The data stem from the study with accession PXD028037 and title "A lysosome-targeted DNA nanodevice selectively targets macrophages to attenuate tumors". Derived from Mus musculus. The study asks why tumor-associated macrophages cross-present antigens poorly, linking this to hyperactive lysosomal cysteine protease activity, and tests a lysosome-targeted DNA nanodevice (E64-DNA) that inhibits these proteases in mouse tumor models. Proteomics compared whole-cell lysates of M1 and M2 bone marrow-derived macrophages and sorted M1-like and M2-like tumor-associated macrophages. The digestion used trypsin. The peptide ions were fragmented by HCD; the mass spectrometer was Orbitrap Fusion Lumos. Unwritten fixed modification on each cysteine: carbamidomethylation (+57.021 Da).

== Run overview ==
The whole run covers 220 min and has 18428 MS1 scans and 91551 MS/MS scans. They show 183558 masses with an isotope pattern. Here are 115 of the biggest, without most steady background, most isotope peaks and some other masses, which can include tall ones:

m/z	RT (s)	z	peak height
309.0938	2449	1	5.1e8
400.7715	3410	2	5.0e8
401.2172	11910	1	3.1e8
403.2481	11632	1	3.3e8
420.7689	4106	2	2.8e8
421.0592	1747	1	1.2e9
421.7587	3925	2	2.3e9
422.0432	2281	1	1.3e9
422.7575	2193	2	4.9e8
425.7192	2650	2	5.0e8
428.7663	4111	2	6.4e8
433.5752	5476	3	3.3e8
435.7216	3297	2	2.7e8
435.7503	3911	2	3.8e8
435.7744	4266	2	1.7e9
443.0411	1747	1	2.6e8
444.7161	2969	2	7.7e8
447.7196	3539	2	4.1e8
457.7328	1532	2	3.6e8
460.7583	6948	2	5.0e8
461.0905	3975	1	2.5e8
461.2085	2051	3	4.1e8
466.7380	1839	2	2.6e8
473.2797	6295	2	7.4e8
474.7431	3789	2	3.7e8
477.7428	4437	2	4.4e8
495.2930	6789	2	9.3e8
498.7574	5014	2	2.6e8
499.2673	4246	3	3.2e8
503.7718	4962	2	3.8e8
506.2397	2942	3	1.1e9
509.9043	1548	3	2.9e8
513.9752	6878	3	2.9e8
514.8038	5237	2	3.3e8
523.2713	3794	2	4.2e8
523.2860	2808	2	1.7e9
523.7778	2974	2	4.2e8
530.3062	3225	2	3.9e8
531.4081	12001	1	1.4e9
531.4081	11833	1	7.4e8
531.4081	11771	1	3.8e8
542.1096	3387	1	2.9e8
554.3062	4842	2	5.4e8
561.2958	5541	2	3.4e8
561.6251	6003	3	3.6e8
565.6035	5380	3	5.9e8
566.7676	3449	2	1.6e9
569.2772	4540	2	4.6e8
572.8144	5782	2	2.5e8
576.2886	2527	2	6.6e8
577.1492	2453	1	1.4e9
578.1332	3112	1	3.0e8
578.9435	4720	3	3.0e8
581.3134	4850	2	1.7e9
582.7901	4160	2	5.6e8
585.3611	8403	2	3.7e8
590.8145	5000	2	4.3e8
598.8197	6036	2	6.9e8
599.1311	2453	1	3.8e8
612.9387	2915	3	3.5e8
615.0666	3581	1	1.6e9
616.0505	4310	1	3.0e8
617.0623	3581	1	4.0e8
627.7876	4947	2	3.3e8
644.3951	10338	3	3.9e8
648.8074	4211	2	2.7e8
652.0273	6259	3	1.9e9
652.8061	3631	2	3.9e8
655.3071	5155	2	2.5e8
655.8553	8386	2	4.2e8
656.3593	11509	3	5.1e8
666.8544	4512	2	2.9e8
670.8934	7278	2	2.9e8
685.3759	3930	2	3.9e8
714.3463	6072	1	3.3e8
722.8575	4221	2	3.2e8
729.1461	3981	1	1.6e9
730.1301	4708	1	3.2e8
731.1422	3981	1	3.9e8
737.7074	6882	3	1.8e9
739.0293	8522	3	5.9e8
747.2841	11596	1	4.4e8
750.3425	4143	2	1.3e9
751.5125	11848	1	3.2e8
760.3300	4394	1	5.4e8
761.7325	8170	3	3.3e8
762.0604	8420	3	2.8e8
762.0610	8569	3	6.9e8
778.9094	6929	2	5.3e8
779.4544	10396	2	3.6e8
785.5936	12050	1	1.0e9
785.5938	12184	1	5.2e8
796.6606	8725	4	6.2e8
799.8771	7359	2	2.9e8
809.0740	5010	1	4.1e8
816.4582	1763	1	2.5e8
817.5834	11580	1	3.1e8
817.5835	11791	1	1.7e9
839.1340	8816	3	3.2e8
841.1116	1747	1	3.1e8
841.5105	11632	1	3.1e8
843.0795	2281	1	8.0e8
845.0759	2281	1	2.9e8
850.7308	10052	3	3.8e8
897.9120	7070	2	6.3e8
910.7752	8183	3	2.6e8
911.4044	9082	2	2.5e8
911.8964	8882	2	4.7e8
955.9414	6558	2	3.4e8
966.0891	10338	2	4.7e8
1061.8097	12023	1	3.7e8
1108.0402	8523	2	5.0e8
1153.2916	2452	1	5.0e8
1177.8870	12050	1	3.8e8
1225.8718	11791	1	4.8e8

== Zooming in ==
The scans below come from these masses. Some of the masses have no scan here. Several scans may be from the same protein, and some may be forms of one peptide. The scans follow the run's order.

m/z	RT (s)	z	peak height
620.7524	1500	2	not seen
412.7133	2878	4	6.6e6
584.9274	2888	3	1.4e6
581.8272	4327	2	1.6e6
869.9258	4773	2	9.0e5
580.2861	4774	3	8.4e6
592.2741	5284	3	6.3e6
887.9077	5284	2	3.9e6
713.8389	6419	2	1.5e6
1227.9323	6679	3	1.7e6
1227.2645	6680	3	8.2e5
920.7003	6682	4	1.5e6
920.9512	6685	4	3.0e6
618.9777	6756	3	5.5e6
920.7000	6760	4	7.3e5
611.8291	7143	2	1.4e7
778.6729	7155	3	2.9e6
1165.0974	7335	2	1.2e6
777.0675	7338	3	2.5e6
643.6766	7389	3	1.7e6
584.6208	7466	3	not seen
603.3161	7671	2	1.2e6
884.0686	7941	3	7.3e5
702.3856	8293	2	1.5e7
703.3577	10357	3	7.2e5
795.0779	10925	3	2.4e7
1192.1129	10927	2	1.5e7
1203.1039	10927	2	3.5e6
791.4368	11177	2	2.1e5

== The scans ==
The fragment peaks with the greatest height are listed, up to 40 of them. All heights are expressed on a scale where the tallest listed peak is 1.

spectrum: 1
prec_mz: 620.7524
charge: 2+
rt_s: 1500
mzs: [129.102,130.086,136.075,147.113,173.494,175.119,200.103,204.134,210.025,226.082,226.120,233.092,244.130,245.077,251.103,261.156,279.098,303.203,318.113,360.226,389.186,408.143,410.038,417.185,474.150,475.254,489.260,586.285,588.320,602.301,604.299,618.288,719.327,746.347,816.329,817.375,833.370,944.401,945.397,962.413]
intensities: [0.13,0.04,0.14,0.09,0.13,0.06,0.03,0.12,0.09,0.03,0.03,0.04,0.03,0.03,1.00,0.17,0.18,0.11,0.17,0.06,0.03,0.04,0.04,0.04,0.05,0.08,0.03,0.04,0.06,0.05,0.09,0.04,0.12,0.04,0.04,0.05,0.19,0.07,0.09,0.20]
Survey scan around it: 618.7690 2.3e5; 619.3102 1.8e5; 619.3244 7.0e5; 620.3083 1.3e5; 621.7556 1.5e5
Candidate peptides:
#1 DYENDEDVNK (99%)
Protein: Trafficking protein particle complex subunit 3 (Trappc3, O55013)
Peak identities: a_2 = 251.103 | y_8 = 962.413 | y_7 = 833.370 | b_2 = 279.098 | y_2 = 261.156 | Imm-Y = 136.075 | y_1-H2O = 129.102 | y_6 = 719.327 | y_1 = 147.113 | y_8-NH3 = 945.397 | y_5 = 604.299 | y_4 = 475.254 | y_8-H2O = 944.401 | y_3 = 360.226 | int NDED = 474.150 | y_7++ = 417.185 | y_5-H2O = 586.285 | y_1-NH3 = 130.086 | b_3 = 408.143 | y_7-NH3 = 816.329 | y_2-NH3 = 244.130 | int DE = 245.077

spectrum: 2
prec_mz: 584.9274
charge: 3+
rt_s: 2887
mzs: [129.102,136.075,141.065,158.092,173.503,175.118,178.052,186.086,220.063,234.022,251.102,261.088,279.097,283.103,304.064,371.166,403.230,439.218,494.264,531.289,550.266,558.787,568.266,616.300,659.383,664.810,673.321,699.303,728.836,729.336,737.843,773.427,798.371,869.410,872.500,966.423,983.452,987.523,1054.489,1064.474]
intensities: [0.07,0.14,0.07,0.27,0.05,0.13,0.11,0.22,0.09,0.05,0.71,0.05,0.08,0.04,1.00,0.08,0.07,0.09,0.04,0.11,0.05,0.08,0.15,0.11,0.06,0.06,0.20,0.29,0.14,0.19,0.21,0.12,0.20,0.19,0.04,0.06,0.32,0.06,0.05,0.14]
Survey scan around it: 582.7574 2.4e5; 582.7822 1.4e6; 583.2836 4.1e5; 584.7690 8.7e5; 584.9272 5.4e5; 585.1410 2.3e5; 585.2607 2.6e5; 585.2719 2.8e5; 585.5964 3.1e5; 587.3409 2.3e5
Compared with scan 1, the neutral mass is about 512.27 Da heavier. The peaks in common include scan 1's b_2. Shifted by that mass, divided by the ion's charge: scan 1's y_1 to 659.383 (y_5 here), y_2 to 773.427 (y_6 here), y_3 to 872.500 (y_7 here), y_4 to 987.523 (y_8 here), y_7++ to 673.321 (y_11++ here).
Candidate peptides:
#1 DYENDEDVNKQLDR (99%)
Protein: Trafficking protein particle complex subunit 3 (Trappc3, O55013)
Peak identities: a_2 = 251.102 | y_1-NH3 = 158.092 | y_12++ = 737.843 | y_11++ = 673.321 | y_12-NH3++ = 729.336 | y_12-H2O++ = 728.836 | Imm-Y = 136.075 | y_1 = 175.118 | y_6 = 773.427 | y_4 = 531.289 | y_10++ = 616.300 | y_9++ = 558.787 | b_2 = 279.097 | y_3 = 403.230 | y_11-NH3++ = 664.810 | y_8 = 987.523 | y_5 = 659.383 | b_2-H2O = 261.088 | y_8++ = 494.264 | y_7 = 872.500

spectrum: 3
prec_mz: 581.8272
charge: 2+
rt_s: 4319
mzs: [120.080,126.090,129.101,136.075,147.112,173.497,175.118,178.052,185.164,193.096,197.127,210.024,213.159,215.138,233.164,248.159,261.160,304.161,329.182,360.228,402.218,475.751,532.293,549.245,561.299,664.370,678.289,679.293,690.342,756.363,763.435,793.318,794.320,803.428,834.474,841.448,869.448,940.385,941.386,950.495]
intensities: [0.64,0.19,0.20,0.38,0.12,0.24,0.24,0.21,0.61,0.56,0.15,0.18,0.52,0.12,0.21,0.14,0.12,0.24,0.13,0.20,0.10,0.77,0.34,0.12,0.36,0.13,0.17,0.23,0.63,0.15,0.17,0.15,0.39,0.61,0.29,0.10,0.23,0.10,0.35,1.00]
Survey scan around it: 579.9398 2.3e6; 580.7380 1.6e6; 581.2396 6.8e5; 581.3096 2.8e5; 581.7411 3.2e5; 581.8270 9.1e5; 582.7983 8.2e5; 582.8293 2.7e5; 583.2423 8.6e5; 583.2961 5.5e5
Candidate peptides:
#1 VLFLEKEER (99%)
Protein: Amyloid beta A4 precursor protein-binding family B member 1-interacting protein (Apbb1ip, Q8R5A3)
Peak identities: y_7 = 950.495 | y_7++ = 475.751 | Imm-F = 120.080 | y_5 = 690.342 | a_2 = 185.164 | y_6 = 803.428 | b_2 = 213.159 | y_4 = 561.299 | y_8++ = 532.293 | y_2 = 304.161 | y_1 = 175.118 | int LF-CO = 233.164 | b_3 = 360.228 | int LF = 261.160 | y_6++ = 402.218
Likely interfering peptide: GYFDEEMNR (2+), giving y_4 = 549.245 | y_5 = 678.289 | y_6 = 793.318 | y_7 = 940.385

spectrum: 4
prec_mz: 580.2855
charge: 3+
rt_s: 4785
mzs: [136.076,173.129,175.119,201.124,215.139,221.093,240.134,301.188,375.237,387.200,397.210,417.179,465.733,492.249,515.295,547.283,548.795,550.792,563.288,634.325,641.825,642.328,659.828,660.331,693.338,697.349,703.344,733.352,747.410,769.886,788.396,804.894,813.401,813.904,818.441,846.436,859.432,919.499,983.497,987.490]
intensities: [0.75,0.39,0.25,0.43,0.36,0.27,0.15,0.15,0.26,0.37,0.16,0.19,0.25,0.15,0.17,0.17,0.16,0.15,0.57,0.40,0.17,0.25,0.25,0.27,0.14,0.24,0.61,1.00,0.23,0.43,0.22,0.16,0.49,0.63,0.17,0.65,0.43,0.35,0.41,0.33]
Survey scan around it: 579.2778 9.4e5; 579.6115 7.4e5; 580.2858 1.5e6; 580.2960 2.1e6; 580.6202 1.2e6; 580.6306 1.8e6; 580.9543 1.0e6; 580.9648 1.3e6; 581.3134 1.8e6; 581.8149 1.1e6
Candidate peptides:
#1 YGISSMIQSQEKPDR (99%)
Protein: Aspartate--tRNA ligase, cytoplasmic (Dars1, Q922B2)
Peak identities: Imm-Y = 136.076 | y_12++ = 703.344 | y_7 = 859.432 | y_3 = 387.200 | y_8 = 987.490 | b_2 = 221.093 | y_11++ isotope = 660.331 | y_1 = 175.119 | y_11++ = 659.828 | y_14++ = 788.396 | y_4 = 515.295 | y_9++ = 550.792
Likely interfering peptide: LSGAQADLHIGEGDSIR (3+), giving b_2 = 201.124 | y_3 = 375.237 | y_5 = 547.283 | y_7 = 733.352 | y_8 = 846.436 | y_9 = 983.497

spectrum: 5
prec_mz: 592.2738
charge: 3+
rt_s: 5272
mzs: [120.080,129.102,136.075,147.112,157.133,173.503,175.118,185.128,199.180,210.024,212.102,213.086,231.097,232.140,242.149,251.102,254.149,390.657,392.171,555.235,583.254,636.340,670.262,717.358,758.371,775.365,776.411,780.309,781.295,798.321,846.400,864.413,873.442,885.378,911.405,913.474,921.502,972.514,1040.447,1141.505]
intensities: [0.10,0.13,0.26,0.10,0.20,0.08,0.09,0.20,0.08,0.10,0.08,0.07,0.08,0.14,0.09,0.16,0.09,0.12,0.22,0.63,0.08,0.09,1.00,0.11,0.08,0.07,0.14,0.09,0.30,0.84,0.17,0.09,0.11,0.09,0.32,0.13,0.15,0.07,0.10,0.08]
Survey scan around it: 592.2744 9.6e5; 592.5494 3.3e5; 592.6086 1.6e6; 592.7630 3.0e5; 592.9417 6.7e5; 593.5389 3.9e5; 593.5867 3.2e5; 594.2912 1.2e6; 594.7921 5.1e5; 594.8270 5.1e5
Candidate peptides:
#1 LASAYGATELQDYCGR (99%)
Protein: Galectin-3-binding protein (Lgals3bp, Q07797)
Peak identities: y_5 = 670.262 | y_6 = 798.321 | y_4 = 555.235 | y_7 = 911.405 | y_6-NH3 = 781.295 | Imm-Y = 136.075 | y_3 = 392.171 | a_2 = 157.133 | b_2 = 185.128 | b_9-H2O = 846.400 | y_2 = 232.140 | y_6-H2O++ = 390.657 | b_8-H2O = 717.358 | y_8 = 1040.447 | b_9 = 864.413 | y_1 = 175.118 | int LQ = 242.149 | b_3-H2O = 254.149 | y_6-H2O = 780.309 | int TE = 231.097 | y_9 = 1141.505 | int TE-H2O = 213.086

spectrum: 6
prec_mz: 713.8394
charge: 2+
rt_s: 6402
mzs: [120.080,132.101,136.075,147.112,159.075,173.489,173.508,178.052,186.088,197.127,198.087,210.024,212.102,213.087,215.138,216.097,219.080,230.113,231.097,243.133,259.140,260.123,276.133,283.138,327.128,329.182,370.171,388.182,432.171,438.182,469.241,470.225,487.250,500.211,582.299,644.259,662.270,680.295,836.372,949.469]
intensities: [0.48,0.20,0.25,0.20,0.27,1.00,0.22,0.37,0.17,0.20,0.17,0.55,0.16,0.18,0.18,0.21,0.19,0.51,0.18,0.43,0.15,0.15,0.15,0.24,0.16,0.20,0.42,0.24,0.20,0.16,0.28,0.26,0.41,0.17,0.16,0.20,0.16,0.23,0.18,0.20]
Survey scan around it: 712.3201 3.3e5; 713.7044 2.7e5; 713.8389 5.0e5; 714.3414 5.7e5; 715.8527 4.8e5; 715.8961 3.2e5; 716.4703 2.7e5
Candidate peptides:
#1 SATQVFTSENTEL (90%)
Protein: Bridging integrator 2 (Bin2, S4R270)
Peak identities: Imm-F = 120.080 | y_2-H2O = 243.133 | b_4-H2O = 370.171 | b_5 = 487.250 | b_5-H2O = 469.241 | b_2 = 159.075 | b_5-NH3 = 470.225 | b_4 = 388.182 | y_1 = 132.101 | int TSEN = 432.171 | int TQV = 329.182 | b_3 = 260.123

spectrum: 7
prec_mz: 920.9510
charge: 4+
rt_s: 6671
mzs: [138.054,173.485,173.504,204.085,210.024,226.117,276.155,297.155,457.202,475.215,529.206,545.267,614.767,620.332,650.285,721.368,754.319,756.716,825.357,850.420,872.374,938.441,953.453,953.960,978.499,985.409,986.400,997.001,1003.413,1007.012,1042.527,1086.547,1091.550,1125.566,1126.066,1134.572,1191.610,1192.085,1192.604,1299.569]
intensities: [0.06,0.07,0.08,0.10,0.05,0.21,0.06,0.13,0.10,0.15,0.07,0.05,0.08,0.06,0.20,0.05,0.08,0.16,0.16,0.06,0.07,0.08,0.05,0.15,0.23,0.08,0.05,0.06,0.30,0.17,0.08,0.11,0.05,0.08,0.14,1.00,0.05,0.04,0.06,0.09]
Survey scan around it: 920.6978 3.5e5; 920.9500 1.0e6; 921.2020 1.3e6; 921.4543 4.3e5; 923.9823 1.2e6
Candidate peptides:
#1 TGTSQPN[Deamidated]GQMPQAIPSAGPPLQEAQTQIETTKDEK with an M+1 precursor (85%)
#2 something unlisted (15%)
Protein: Amyloid beta A4 precursor protein-binding family B member 1-interacting protein (Apbb1ip, Q8R5A3)
Peak identities: y_21++ = 1134.572 | b_10 = 1003.413 | y_17++ = 978.499 | int QP = 226.117 | y_18++ = 1007.012 | y_21+++ = 756.716 | b_5 = 475.215 | y_21-NH3++ = 1126.066 | int PQA = 297.155 | b_5-H2O = 457.202 | b_13 = 1299.569 | b_10-H2O = 985.409 | y_19++ = 1042.527 | y_21-H2O++ = 1125.566 | int PN[Deamidated]GQM = 529.206 | b_9 = 872.374 | y_10 = 1192.604 | y_7 = 850.420 | y_2 = 276.155 | y_6 = 721.368 | y_9 = 1091.550

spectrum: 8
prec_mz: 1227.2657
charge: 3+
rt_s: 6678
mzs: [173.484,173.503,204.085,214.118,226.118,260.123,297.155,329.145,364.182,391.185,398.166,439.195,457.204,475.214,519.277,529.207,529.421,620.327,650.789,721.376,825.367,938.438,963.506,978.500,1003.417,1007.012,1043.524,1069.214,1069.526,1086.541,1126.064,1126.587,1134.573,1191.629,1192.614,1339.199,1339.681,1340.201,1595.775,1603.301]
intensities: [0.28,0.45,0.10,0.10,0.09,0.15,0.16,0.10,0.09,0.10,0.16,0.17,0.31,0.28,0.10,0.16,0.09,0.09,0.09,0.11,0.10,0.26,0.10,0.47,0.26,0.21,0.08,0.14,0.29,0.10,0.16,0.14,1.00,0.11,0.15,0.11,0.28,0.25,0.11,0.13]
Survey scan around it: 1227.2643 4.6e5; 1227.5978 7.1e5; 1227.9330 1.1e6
Candidate peptides:
#1 TGTSQPN[Deamidated]GQMPQAIPSAGPPLQEAQTQIETTKDEK (90%)
Protein: Amyloid beta A4 precursor protein-binding family B member 1-interacting protein (Apbb1ip, Q8R5A3)
Peak identities: y_21++ = 1134.573 | y_17++ = 978.500 | b_5-H2O = 457.204 | b_5 = 475.214 | b_10 = 1003.417 | y_18++ = 1007.012 | y_21-NH3++ = 1126.064 | int PQA = 297.155 | int QPN[Deamidated]G = 398.166 | int PN[Deamidated]GQM = 529.207 | y_10 = 1192.614 | b_3 = 260.123 | y_30++ = 1603.301 | y_6 = 721.376 | y_25++ = 1339.199 | b_4-H2O = 329.145 | y_8 = 963.506 | y_3 = 391.185 | y_4 = 519.277 | y_5 = 620.327 | int QP = 226.118

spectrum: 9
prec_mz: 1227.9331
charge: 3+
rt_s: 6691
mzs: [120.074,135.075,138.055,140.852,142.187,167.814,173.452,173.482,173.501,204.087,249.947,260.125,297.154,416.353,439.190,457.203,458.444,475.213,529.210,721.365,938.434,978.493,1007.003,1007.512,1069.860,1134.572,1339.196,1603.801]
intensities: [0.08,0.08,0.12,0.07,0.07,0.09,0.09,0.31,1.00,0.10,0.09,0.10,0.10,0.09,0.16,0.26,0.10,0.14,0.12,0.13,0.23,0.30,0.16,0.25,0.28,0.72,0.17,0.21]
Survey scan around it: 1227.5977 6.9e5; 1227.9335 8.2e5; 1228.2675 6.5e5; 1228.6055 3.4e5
Candidate peptides:
#1 TGTSQPN[Deamidated]GQMPQAIPSAGPPLQEAQTQIETTKDEK with an M+2 precursor (55%)
#2 something unlisted (45%)
Protein: Amyloid beta A4 precursor protein-binding family B member 1-interacting protein (Apbb1ip, Q8R5A3), if the peptide is right
Peak identities: y_21++ = 1134.572 | y_17++ = 978.493 | b_5-H2O = 457.203 | y_18++ isotope = 1007.512 | y_25++ = 1339.196 | y_18++ = 1007.003 | b_5 = 475.213 | y_6 = 721.365 | int PQA = 297.154 | b_3 = 260.125

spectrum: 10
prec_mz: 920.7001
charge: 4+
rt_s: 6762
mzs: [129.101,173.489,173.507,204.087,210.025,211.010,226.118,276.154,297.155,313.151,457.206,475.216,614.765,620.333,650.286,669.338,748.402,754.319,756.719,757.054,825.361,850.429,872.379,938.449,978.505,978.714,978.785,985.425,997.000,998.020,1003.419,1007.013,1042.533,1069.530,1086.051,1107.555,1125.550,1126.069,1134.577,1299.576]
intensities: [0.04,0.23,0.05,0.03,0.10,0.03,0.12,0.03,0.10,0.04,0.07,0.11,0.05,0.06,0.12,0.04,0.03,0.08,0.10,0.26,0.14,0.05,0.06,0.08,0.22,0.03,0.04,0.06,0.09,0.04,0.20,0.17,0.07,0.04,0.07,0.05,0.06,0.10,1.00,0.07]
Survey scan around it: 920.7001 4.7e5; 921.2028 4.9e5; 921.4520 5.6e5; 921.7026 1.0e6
Same neutral mass as scan 8, at another charge. Shared peaks include that scan's b_5, b_10, y_5, y_17++, y_18++ and y_21++.
Candidate peptides:
#1 TGTSQPN[Deamidated]GQMPQAIPSAGPPLQEAQTQIETTKDEK (85%)
#2 something unlisted (15%)
Protein: Amyloid beta A4 precursor protein-binding family B member 1-interacting protein (Apbb1ip, Q8R5A3)
Peak identities: y_21++ = 1134.577 | y_21+++ isotope = 757.054 | y_17++ = 978.505 | b_10 = 1003.419 | y_18++ = 1007.013 | int QP = 226.118 | b_5 = 475.216 | int PQA = 297.155 | y_21+++ = 756.719 | y_21-NH3++ = 1126.069 | y_20++ = 1086.051 | y_19++ = 1042.533 | b_5-H2O = 457.206 | b_13 = 1299.576 | b_9 = 872.379 | y_5 = 620.333 | y_7 = 850.429 | y_18-H2O++ = 998.020 | int SQP = 313.151 | y_1-H2O = 129.101 | y_2 = 276.154

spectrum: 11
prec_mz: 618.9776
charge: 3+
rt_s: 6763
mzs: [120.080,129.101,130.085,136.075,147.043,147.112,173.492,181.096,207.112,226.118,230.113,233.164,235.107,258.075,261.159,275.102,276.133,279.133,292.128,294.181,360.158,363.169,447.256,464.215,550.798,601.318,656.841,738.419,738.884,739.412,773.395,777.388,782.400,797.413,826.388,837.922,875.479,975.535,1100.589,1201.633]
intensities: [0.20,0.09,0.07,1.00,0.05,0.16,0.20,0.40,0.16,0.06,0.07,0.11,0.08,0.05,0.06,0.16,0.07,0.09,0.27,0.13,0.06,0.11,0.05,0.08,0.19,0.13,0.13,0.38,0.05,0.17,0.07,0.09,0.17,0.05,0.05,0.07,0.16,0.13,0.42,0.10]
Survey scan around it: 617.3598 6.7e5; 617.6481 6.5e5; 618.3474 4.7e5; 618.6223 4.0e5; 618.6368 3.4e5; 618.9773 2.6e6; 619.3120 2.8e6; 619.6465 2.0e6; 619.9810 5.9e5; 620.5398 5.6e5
Candidate peptides:
#1 YQSFQTPQHPSFLFK (99%)
Protein: Galectin-3-binding protein (Lgals3bp, Q07797)
Peak identities: Imm-Y = 136.075 | y_9 = 1100.589 | y_6 = 738.419 | b_2 = 292.128 | Imm-F = 120.080 | y_9++ = 550.798 | y_13++ = 782.400 | b_2-NH3 = 275.102 | int SF-CO = 207.112 | y_7 = 875.479 | y_1 = 147.112 | y_10++ = 601.318 | y_2 = 294.181 | y_11-NH3++ = 656.841 | int FL-CO = 233.164 | y_10 = 1201.633 | y_1-H2O = 129.101 | int SF = 235.107 | int SFQT = 464.215 | y_14-NH3++ = 837.922 | y_1-NH3 = 130.085 | y_13-H2O++ = 773.395 | int QT = 230.113 | int FQ = 276.133 | int FL = 261.159 | int PQ = 226.118 | y_12++ = 738.884

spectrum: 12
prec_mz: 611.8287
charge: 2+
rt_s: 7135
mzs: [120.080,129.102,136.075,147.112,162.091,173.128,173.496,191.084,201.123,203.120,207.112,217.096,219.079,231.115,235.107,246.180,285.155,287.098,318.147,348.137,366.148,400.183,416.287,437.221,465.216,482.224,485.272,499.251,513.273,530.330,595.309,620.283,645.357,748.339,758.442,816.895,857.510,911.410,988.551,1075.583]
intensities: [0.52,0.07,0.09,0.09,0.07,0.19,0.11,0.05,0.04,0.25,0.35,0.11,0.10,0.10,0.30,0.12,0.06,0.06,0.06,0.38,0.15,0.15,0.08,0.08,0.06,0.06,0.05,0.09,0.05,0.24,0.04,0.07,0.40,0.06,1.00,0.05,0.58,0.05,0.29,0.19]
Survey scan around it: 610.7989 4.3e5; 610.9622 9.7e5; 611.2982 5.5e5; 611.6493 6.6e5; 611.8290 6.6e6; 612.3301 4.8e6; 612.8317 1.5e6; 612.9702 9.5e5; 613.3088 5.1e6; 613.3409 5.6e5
Candidate peptides:
#1 FSMVIDNGIVK (99%)
Protein: Peroxiredoxin-5, mitochondrial (Prdx5, P99029)
Peak identities: y_7 = 758.442 | y_8 = 857.510 | Imm-F = 120.080 | y_6 = 645.357 | b_3-H2O = 348.137 | a_2 = 207.112 | b_2 = 235.107 | y_9 = 988.551 | int MV-CO = 203.120 | y_5 = 530.330 | y_10 = 1075.583 | int IDNG = 400.183 | b_3 = 366.148 | y_2 = 246.180 | b_2-H2O = 217.096 | int MV = 231.115 | int SM = 219.079 | y_1 = 147.112 | a_4 = 437.221 | y_4 = 416.287 | y_1-H2O = 129.102 | b_4 = 465.216 | int DNG = 287.098 | int NGI = 285.155 | int SMV = 318.147 | int SM-CO = 191.084

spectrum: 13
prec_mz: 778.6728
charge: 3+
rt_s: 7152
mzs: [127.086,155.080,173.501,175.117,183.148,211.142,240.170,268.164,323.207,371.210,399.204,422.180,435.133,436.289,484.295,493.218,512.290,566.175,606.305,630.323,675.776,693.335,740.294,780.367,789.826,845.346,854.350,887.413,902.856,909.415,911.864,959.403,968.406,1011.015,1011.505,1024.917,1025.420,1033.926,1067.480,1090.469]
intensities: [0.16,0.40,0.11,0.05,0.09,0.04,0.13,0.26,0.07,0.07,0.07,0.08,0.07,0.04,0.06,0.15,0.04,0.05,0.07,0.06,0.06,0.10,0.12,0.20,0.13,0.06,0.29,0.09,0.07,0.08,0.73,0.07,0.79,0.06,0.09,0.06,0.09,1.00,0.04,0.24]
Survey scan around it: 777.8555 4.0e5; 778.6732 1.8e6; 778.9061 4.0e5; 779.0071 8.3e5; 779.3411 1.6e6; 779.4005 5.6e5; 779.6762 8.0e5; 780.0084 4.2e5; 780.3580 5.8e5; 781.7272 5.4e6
Candidate peptides:
#1 GPIMLDEVECTGTESSLASCR, carrying a sodium ion in place of a proton (+21.982 Da) at an undetermined site (90%)
Protein: Galectin-3-binding protein (Lgals3bp, Q07797)
Peak identities: y_18++ = 1033.926 | y_17++ = 968.406 | y_16++ = 911.864 | b_2 = 155.080 | y_15++ = 854.350 | b_3 = 268.164 | y_19++ = 1090.469 | y_7 = 780.367 | a_2 = 127.086 | y_4 = 493.218 | y_14++ = 789.826 | a_3 = 240.170 | y_13++ = 740.294 | y_6 = 693.335 | int PI-CO = 183.148 | y_18-NH3++ = 1025.420 | y_3 = 422.180 | y_8 = 909.415 | y_16-H2O++ = 902.856 | y_17-H2O++ = 959.403 | y_5 = 606.305 | b_4 = 399.204 | a_4 = 371.210 | y_15-H2O++ = 845.346 | y_18-H2O++ = 1024.917 | a_5 = 484.295 | y_1 = 175.117 | y_10 = 1067.480 | int PI = 211.142 | b_5 = 512.290

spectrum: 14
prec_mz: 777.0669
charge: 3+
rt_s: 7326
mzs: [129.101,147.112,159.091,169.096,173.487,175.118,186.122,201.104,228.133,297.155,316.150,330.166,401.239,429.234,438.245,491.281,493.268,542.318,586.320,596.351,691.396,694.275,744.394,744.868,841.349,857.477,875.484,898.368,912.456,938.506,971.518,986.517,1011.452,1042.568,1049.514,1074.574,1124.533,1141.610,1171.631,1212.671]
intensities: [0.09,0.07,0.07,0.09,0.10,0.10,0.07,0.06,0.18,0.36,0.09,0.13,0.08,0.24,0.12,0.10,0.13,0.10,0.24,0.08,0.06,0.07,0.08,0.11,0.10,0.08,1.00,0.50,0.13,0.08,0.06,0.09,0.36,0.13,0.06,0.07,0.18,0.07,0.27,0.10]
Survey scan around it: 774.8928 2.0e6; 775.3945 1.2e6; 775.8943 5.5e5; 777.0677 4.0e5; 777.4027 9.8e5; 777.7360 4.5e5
Candidate peptides:
#1 WTNLGTVGTPMPAQPSTVSSGLK (90%)
Protein: Amyloid beta A4 precursor protein-binding family B member 1-interacting protein (Apbb1ip, Q8R5A3)
Peak identities: y_9 = 875.484 | int PAQ = 297.155 | y_12 = 1171.631 | y_9-H2O++ = 429.234 | y_12++ = 586.320 | int NL = 228.133 | y_10-H2O++ = 493.268 | b_9-H2O = 912.456 | y_9++ = 438.245 | y_5 = 491.281 | y_10-NH3 = 986.517 | y_1-H2O = 129.101 | int PA = 169.096 | y_9-H2O = 857.477 | Imm-W = 159.091 | y_1 = 147.112 | y_11 = 1074.574 | y_7 = 691.396

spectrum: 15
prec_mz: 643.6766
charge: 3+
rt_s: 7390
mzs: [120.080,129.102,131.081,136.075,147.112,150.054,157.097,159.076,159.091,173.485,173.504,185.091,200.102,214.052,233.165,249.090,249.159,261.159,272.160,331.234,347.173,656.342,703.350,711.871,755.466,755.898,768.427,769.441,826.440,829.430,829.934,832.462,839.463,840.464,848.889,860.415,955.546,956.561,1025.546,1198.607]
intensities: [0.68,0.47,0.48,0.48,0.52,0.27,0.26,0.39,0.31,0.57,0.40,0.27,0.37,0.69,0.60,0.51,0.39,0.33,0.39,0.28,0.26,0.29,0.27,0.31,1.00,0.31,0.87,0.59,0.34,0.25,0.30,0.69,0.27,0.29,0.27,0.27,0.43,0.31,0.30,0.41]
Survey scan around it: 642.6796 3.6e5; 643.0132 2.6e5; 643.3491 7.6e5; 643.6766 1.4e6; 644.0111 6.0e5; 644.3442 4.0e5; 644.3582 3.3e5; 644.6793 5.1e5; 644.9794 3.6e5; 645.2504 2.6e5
Candidate peptides:
#1 TM[Oxidation]QALEFHTVPVEVLAK (90%)
Protein: Galectin-3-binding protein (Lgals3bp, Q07797)
Peak identities: y_7 = 755.466 | y_14-NH3++ = 768.427 | y_15-NH3++ = 832.462 | Imm-F = 120.080 | y_1 = 147.112 | b_2 = 249.090 | y_1-H2O = 129.102 | y_3 = 331.234 | b_2-CH4SO = 185.091

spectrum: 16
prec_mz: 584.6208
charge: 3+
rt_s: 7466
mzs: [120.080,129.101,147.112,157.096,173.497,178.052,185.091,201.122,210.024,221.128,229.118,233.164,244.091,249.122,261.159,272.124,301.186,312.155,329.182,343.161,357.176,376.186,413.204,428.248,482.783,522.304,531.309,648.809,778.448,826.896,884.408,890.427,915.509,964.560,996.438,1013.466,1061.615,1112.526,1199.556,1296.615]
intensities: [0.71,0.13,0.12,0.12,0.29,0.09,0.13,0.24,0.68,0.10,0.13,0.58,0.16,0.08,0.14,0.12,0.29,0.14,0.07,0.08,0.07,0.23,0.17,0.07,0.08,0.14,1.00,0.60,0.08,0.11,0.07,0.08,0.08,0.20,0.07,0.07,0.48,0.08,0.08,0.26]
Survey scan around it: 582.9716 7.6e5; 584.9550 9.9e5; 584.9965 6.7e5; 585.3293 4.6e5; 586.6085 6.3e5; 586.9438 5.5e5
Candidate peptides:
#1 VGDAIPSVEVFEGEPGK with a sodium ion in place of a proton (+21.982 Da) (unlocalised) (90%)
Protein: Peroxiredoxin-5, mitochondrial (Prdx5, P99029)
Peak identities: Imm-F = 120.080 | y_12++ = 648.809 | y_3 = 301.186 | y_12 = 1296.615 | int VFE = 376.186 | y_4-NH3 = 413.204 | int GDA = 244.091 | a_2 = 129.101 | b_2 = 157.096 | b_3 = 272.124 | y_1 = 147.112 | y_16++ = 826.896 | b_9 = 890.427 | y_11 = 1199.556 | y_10 = 1112.526 | b_4 = 343.161 | y_9 = 1013.466 | y_9-NH3 = 996.438 | int GDAI = 357.176

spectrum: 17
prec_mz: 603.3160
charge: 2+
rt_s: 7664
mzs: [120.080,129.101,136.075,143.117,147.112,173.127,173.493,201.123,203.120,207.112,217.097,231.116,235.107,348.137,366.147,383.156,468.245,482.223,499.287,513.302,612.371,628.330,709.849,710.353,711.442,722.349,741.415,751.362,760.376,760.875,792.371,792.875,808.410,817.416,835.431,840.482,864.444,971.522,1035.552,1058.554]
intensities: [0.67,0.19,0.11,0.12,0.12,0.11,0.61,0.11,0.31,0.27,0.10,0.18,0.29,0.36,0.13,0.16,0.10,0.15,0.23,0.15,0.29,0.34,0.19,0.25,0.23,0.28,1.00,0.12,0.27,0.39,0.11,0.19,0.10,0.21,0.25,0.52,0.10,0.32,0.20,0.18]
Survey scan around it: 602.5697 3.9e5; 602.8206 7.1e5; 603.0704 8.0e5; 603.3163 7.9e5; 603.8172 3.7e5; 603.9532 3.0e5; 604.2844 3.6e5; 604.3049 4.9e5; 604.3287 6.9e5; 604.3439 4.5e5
Relative to scan 12, this peptide measures about 17.03 Da lighter. The peaks in common include that scan's b_2, b_3 and y_1. Shifted by that mass: scan 12's y_5 to 513.302, y_6 to 628.330, y_7 to 741.415, y_8 to 840.482, y_9 to 971.522.
Candidate peptides:
#1 FSMVIDN[Ammonia-loss]GIVK (70%)
#2 something unlisted (30%)
Protein: Peroxiredoxin-5, mitochondrial (Prdx5, P99029), if the peptide is right
Peak identities: y_7 = 741.415 | Imm-F = 120.080 | y_8 = 840.482 | b_3-H2O = 348.137 | y_6 = 628.330 | y_9 = 971.522 | int MV-CO = 203.120 | b_2 = 235.107 | a_2 = 207.112 | y_1-H2O = 129.101 | y_10 = 1058.554 | int MV = 231.116 | int IDN[Ammonia-loss]G = 383.156 | y_5 = 513.302 | b_3 = 366.147 | y_1 = 147.112 | b_2-H2O = 217.097

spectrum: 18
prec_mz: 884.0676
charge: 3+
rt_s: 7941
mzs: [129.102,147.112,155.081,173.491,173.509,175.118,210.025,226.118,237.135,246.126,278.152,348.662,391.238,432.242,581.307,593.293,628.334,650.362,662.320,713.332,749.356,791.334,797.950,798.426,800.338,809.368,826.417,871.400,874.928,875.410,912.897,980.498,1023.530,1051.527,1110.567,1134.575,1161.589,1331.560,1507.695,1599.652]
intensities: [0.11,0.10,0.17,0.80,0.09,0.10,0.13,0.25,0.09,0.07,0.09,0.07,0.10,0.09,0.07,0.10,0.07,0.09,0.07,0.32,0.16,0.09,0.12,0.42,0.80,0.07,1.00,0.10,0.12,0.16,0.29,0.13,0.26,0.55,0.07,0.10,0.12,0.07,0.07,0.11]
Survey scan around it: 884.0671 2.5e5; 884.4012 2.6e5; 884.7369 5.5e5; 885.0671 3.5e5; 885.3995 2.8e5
Candidate peptides:
#1 RQENQGLPGAPGN[Deamidated]SEQDFMSDLMK (70%)
#2 RQENQGLPGAPGNSEQ[Deamidated]DFMSDLMK (15%)
The fragments leave the site open.
Protein: Amyloid beta A4 precursor protein-binding family B member 1-interacting protein (Apbb1ip, Q8R5A3)
Peak identities (top candidate): b_7 = 826.417 | y_14++ = 800.338 | b_10 = 1051.527 | a_7 = 798.426 | b_6 = 713.332 | y_17++ = 912.897 | a_10 = 1023.530 | int PGA = 226.118 | int PG = 155.081 | b_9 = 980.498 | y_14 = 1599.652 | y_1-H2O = 129.102 | y_1 = 147.112 | y_5 = 593.293 | y_7 = 871.400 | y_3 = 391.238 | y_14-H2O++ = 791.334 | y_2 = 278.152 | b_6-NH3++ = 348.662

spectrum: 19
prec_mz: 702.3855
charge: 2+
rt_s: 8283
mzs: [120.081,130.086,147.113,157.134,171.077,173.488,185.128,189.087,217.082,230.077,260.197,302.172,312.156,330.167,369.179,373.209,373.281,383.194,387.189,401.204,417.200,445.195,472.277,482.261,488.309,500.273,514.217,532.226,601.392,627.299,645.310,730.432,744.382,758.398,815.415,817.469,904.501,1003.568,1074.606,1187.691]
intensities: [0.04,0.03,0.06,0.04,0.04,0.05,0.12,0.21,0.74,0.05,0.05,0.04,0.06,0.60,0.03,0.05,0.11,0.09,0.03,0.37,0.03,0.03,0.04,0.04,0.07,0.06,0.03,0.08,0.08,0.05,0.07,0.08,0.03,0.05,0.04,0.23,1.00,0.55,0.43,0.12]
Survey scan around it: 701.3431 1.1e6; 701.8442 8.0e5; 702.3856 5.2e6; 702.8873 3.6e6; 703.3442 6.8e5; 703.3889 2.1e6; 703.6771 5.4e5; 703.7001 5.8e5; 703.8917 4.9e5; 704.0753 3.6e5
Candidate peptides:
#1 SELAVSSELDLLK (99%)
Protein: Galectin-3-binding protein (Lgals3bp, Q07797)
Peak identities: y_8 = 904.501 | b_2 = 217.082 | b_3 = 330.167 | y_9 = 1003.568 | y_10 = 1074.606 | b_4 = 401.204 | y_7 = 817.469 | a_2 = 189.087 | y_11 = 1187.691 | int LA = 185.128 | y_3 = 373.281 | b_4-H2O = 383.194 | y_5 = 601.392 | y_6 = 730.432 | y_4 = 488.309 | y_1 = 147.113 | b_5 = 500.273 | b_3-H2O = 312.156 | y_2 = 260.197 | a_4 = 373.209 | int LA-CO = 157.134 | a_5 = 472.277 | b_5-H2O = 482.261 | a_3 = 302.172 | int SELD = 445.195 | int SSEL = 417.200 | y_1-NH3 = 130.086

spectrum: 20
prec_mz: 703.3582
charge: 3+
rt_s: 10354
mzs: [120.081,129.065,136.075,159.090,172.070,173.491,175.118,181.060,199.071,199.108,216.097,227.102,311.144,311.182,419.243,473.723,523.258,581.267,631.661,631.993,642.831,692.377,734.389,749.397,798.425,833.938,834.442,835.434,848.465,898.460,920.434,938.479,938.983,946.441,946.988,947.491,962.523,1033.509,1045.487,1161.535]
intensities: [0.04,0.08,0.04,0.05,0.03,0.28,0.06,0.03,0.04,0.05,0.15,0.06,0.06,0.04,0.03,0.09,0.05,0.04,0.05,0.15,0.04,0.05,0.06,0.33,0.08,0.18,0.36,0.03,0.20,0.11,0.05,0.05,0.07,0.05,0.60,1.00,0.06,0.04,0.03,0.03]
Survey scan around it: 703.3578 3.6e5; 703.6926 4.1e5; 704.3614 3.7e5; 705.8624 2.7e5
Candidate peptides: not identified

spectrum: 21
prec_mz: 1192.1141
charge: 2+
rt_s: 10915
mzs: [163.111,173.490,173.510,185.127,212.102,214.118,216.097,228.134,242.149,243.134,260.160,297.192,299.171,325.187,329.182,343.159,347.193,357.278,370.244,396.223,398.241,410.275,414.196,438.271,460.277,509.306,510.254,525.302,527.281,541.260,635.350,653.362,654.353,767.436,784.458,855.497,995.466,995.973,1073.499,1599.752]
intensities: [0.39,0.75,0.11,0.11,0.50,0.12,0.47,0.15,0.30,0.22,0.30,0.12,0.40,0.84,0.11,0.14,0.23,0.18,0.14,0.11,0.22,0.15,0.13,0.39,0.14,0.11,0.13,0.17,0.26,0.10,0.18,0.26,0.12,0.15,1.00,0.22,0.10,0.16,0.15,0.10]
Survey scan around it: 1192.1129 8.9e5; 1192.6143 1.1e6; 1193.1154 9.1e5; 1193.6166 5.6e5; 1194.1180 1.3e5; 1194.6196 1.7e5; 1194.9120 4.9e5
Candidate peptides:
#1 ALNVEPDGTGLTCSLAPNILSQL (90%)
Protein: Peroxiredoxin-5, mitochondrial (Prdx5, P99029)
Peak identities: y_7 = 784.458 | int PNI = 325.187 | int GTG = 216.097 | b_3 = 299.171 | int PNIL = 438.271 | y_2 = 260.160 | y_2-H2O = 242.149 | int PNILSQ = 653.362 | b_5 = 527.281 | y_3 = 347.193 | b_4 = 398.241 | y_8 = 855.497 | y_2-NH3 = 243.134 | int PNILS = 525.302 | y_7-NH3 = 767.436 | a_4 = 370.244 | int NVE = 343.159 | y_4 = 460.277 | b_5-NH3 = 510.254 | b_2 = 185.127 | y_3-H2O = 329.182 | int LAPN = 396.223 | b_16 = 1599.752 | int PDGTGL = 541.260

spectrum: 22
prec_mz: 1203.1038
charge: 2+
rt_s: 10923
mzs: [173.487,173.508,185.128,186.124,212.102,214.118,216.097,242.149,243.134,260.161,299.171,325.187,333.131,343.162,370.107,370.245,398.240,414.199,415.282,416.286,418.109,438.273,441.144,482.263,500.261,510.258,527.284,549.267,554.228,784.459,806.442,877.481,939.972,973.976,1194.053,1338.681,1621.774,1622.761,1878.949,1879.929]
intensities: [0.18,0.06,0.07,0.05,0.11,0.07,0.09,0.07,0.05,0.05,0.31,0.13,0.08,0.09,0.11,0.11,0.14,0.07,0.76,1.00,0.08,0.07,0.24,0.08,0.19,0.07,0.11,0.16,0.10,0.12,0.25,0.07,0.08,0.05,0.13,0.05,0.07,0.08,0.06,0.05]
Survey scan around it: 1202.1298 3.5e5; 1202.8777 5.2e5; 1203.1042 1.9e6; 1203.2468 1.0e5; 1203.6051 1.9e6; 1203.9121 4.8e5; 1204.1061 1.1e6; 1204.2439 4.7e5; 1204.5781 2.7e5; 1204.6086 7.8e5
Candidate peptides: none found

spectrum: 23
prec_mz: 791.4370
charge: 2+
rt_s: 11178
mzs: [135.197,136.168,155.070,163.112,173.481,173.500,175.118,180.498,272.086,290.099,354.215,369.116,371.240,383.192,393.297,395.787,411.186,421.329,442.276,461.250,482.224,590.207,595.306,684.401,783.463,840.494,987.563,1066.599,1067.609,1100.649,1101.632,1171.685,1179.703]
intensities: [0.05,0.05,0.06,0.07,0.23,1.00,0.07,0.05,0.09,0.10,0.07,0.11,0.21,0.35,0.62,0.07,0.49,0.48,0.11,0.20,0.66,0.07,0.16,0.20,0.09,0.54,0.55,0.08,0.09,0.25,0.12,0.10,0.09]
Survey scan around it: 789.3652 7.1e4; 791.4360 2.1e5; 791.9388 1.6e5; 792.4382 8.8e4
Candidate peptides:
#1 [Gln->pyro-Glu]-QEGLALFGVELAPVR (99%)
Protein: Pre-B-cell leukemia transcription factor-interacting protein 1 (Pbxip1, Q3TVI8)
Peak identities: b_5 = 482.224 | y_9 = 987.563 | y_8 = 840.494 | b_4 = 411.186 | a_4 = 383.192 | y_10 = 1100.649 | y_3 = 371.240 | y_6 = 684.401 | b_6 = 595.306 | y_4 = 442.276 | y_11 = 1171.685 | y_7 = 783.463 | y_3-NH3 = 354.215 | y_1 = 175.118

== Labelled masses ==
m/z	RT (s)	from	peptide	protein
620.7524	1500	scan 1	DYENDEDVNK	Trappc3
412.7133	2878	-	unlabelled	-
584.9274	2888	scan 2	DYENDEDVNKQLDR	Trappc3
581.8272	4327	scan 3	VLFLEKEER	Apbb1ip
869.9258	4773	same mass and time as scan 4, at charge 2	YGISSMIQSQEKPDR	Dars1
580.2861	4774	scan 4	YGISSMIQSQEKPDR	Dars1
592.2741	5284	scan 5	LASAYGATELQDYCGR	Lgals3bp
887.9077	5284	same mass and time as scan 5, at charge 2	LASAYGATELQDYCGR	Lgals3bp
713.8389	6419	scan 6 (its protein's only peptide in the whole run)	SATQVFTSENTEL	Bin2 (rests on one peptide)
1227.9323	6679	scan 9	TGTSQPN[Deamidated]GQMPQAIPSAGPPLQEAQTQIETTKDEK with an M+2 precursor (uncertain)	Apbb1ip, if the peptide is right
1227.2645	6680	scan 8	TGTSQPN[Deamidated]GQMPQAIPSAGPPLQEAQTQIETTKDEK	Apbb1ip
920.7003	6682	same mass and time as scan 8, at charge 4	TGTSQPN[Deamidated]GQMPQAIPSAGPPLQEAQTQIETTKDEK	Apbb1ip
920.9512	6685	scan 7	TGTSQPN[Deamidated]GQMPQAIPSAGPPLQEAQTQIETTKDEK with an M+1 precursor	Apbb1ip
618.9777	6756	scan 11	YQSFQTPQHPSFLFK	Lgals3bp
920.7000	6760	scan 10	TGTSQPN[Deamidated]GQMPQAIPSAGPPLQEAQTQIETTKDEK	Apbb1ip
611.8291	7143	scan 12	FSMVIDNGIVK	Prdx5
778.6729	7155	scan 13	GPIMLDEVECTGTESSLASCR plus a sodium ion in place of a proton (+21.982 Da), site not determined	Lgals3bp
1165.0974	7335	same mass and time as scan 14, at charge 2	WTNLGTVGTPMPAQPSTVSSGLK	Apbb1ip
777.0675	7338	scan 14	WTNLGTVGTPMPAQPSTVSSGLK	Apbb1ip
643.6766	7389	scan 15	TM[Oxidation]QALEFHTVPVEVLAK	Lgals3bp
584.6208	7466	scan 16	VGDAIPSVEVFEGEPGK with a sodium ion in place of a proton (+21.982 Da) (unlocalised)	Prdx5
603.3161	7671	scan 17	FSMVIDN[Ammonia-loss]GIVK (uncertain)	Prdx5, if the peptide is right
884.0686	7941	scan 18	RQENQGLPGAPGN[Deamidated]SEQDFMSDLMK (site uncertain)	Apbb1ip
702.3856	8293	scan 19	SELAVSSELDLLK	Lgals3bp
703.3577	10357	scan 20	unlabelled	-
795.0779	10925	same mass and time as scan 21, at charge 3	ALNVEPDGTGLTCSLAPNILSQL	Prdx5
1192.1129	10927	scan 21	ALNVEPDGTGLTCSLAPNILSQL	Prdx5
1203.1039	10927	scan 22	unlabelled	-
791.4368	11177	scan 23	[Gln->pyro-Glu]-QEGLALFGVELAPVR	Pbxip1

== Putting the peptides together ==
- Scans 1 and 2: 2 peptides of Trafficking protein particle complex subunit 3 (Trappc3, O55013). These scans cover residues 33-46 of its 180 residues.
- Scans 3, 7, 8, 10, 14 and 18: 4 peptides of Amyloid beta A4 precursor protein-binding family B member 1-interacting protein (Apbb1ip, Q8R5A3). These scans cover residues 258-266, 443-500 and 637-660 of its 670 residues. Scan 9 may belong here too.
- Scans 5, 11, 13, 15 and 19: 5 peptides of Galectin-3-binding protein (Lgals3bp, Q07797). These scans cover residues 84-104, 230-245, 311-323, 377-393 and 450-464 of its 577 residues.
- Scans 12, 16 and 21: 3 peptides of Peroxiredoxin-5, mitochondrial (Prdx5, P99029). These scans cover residues 54-70 and 177-210 of its 210 residues. Scan 17 may belong here too.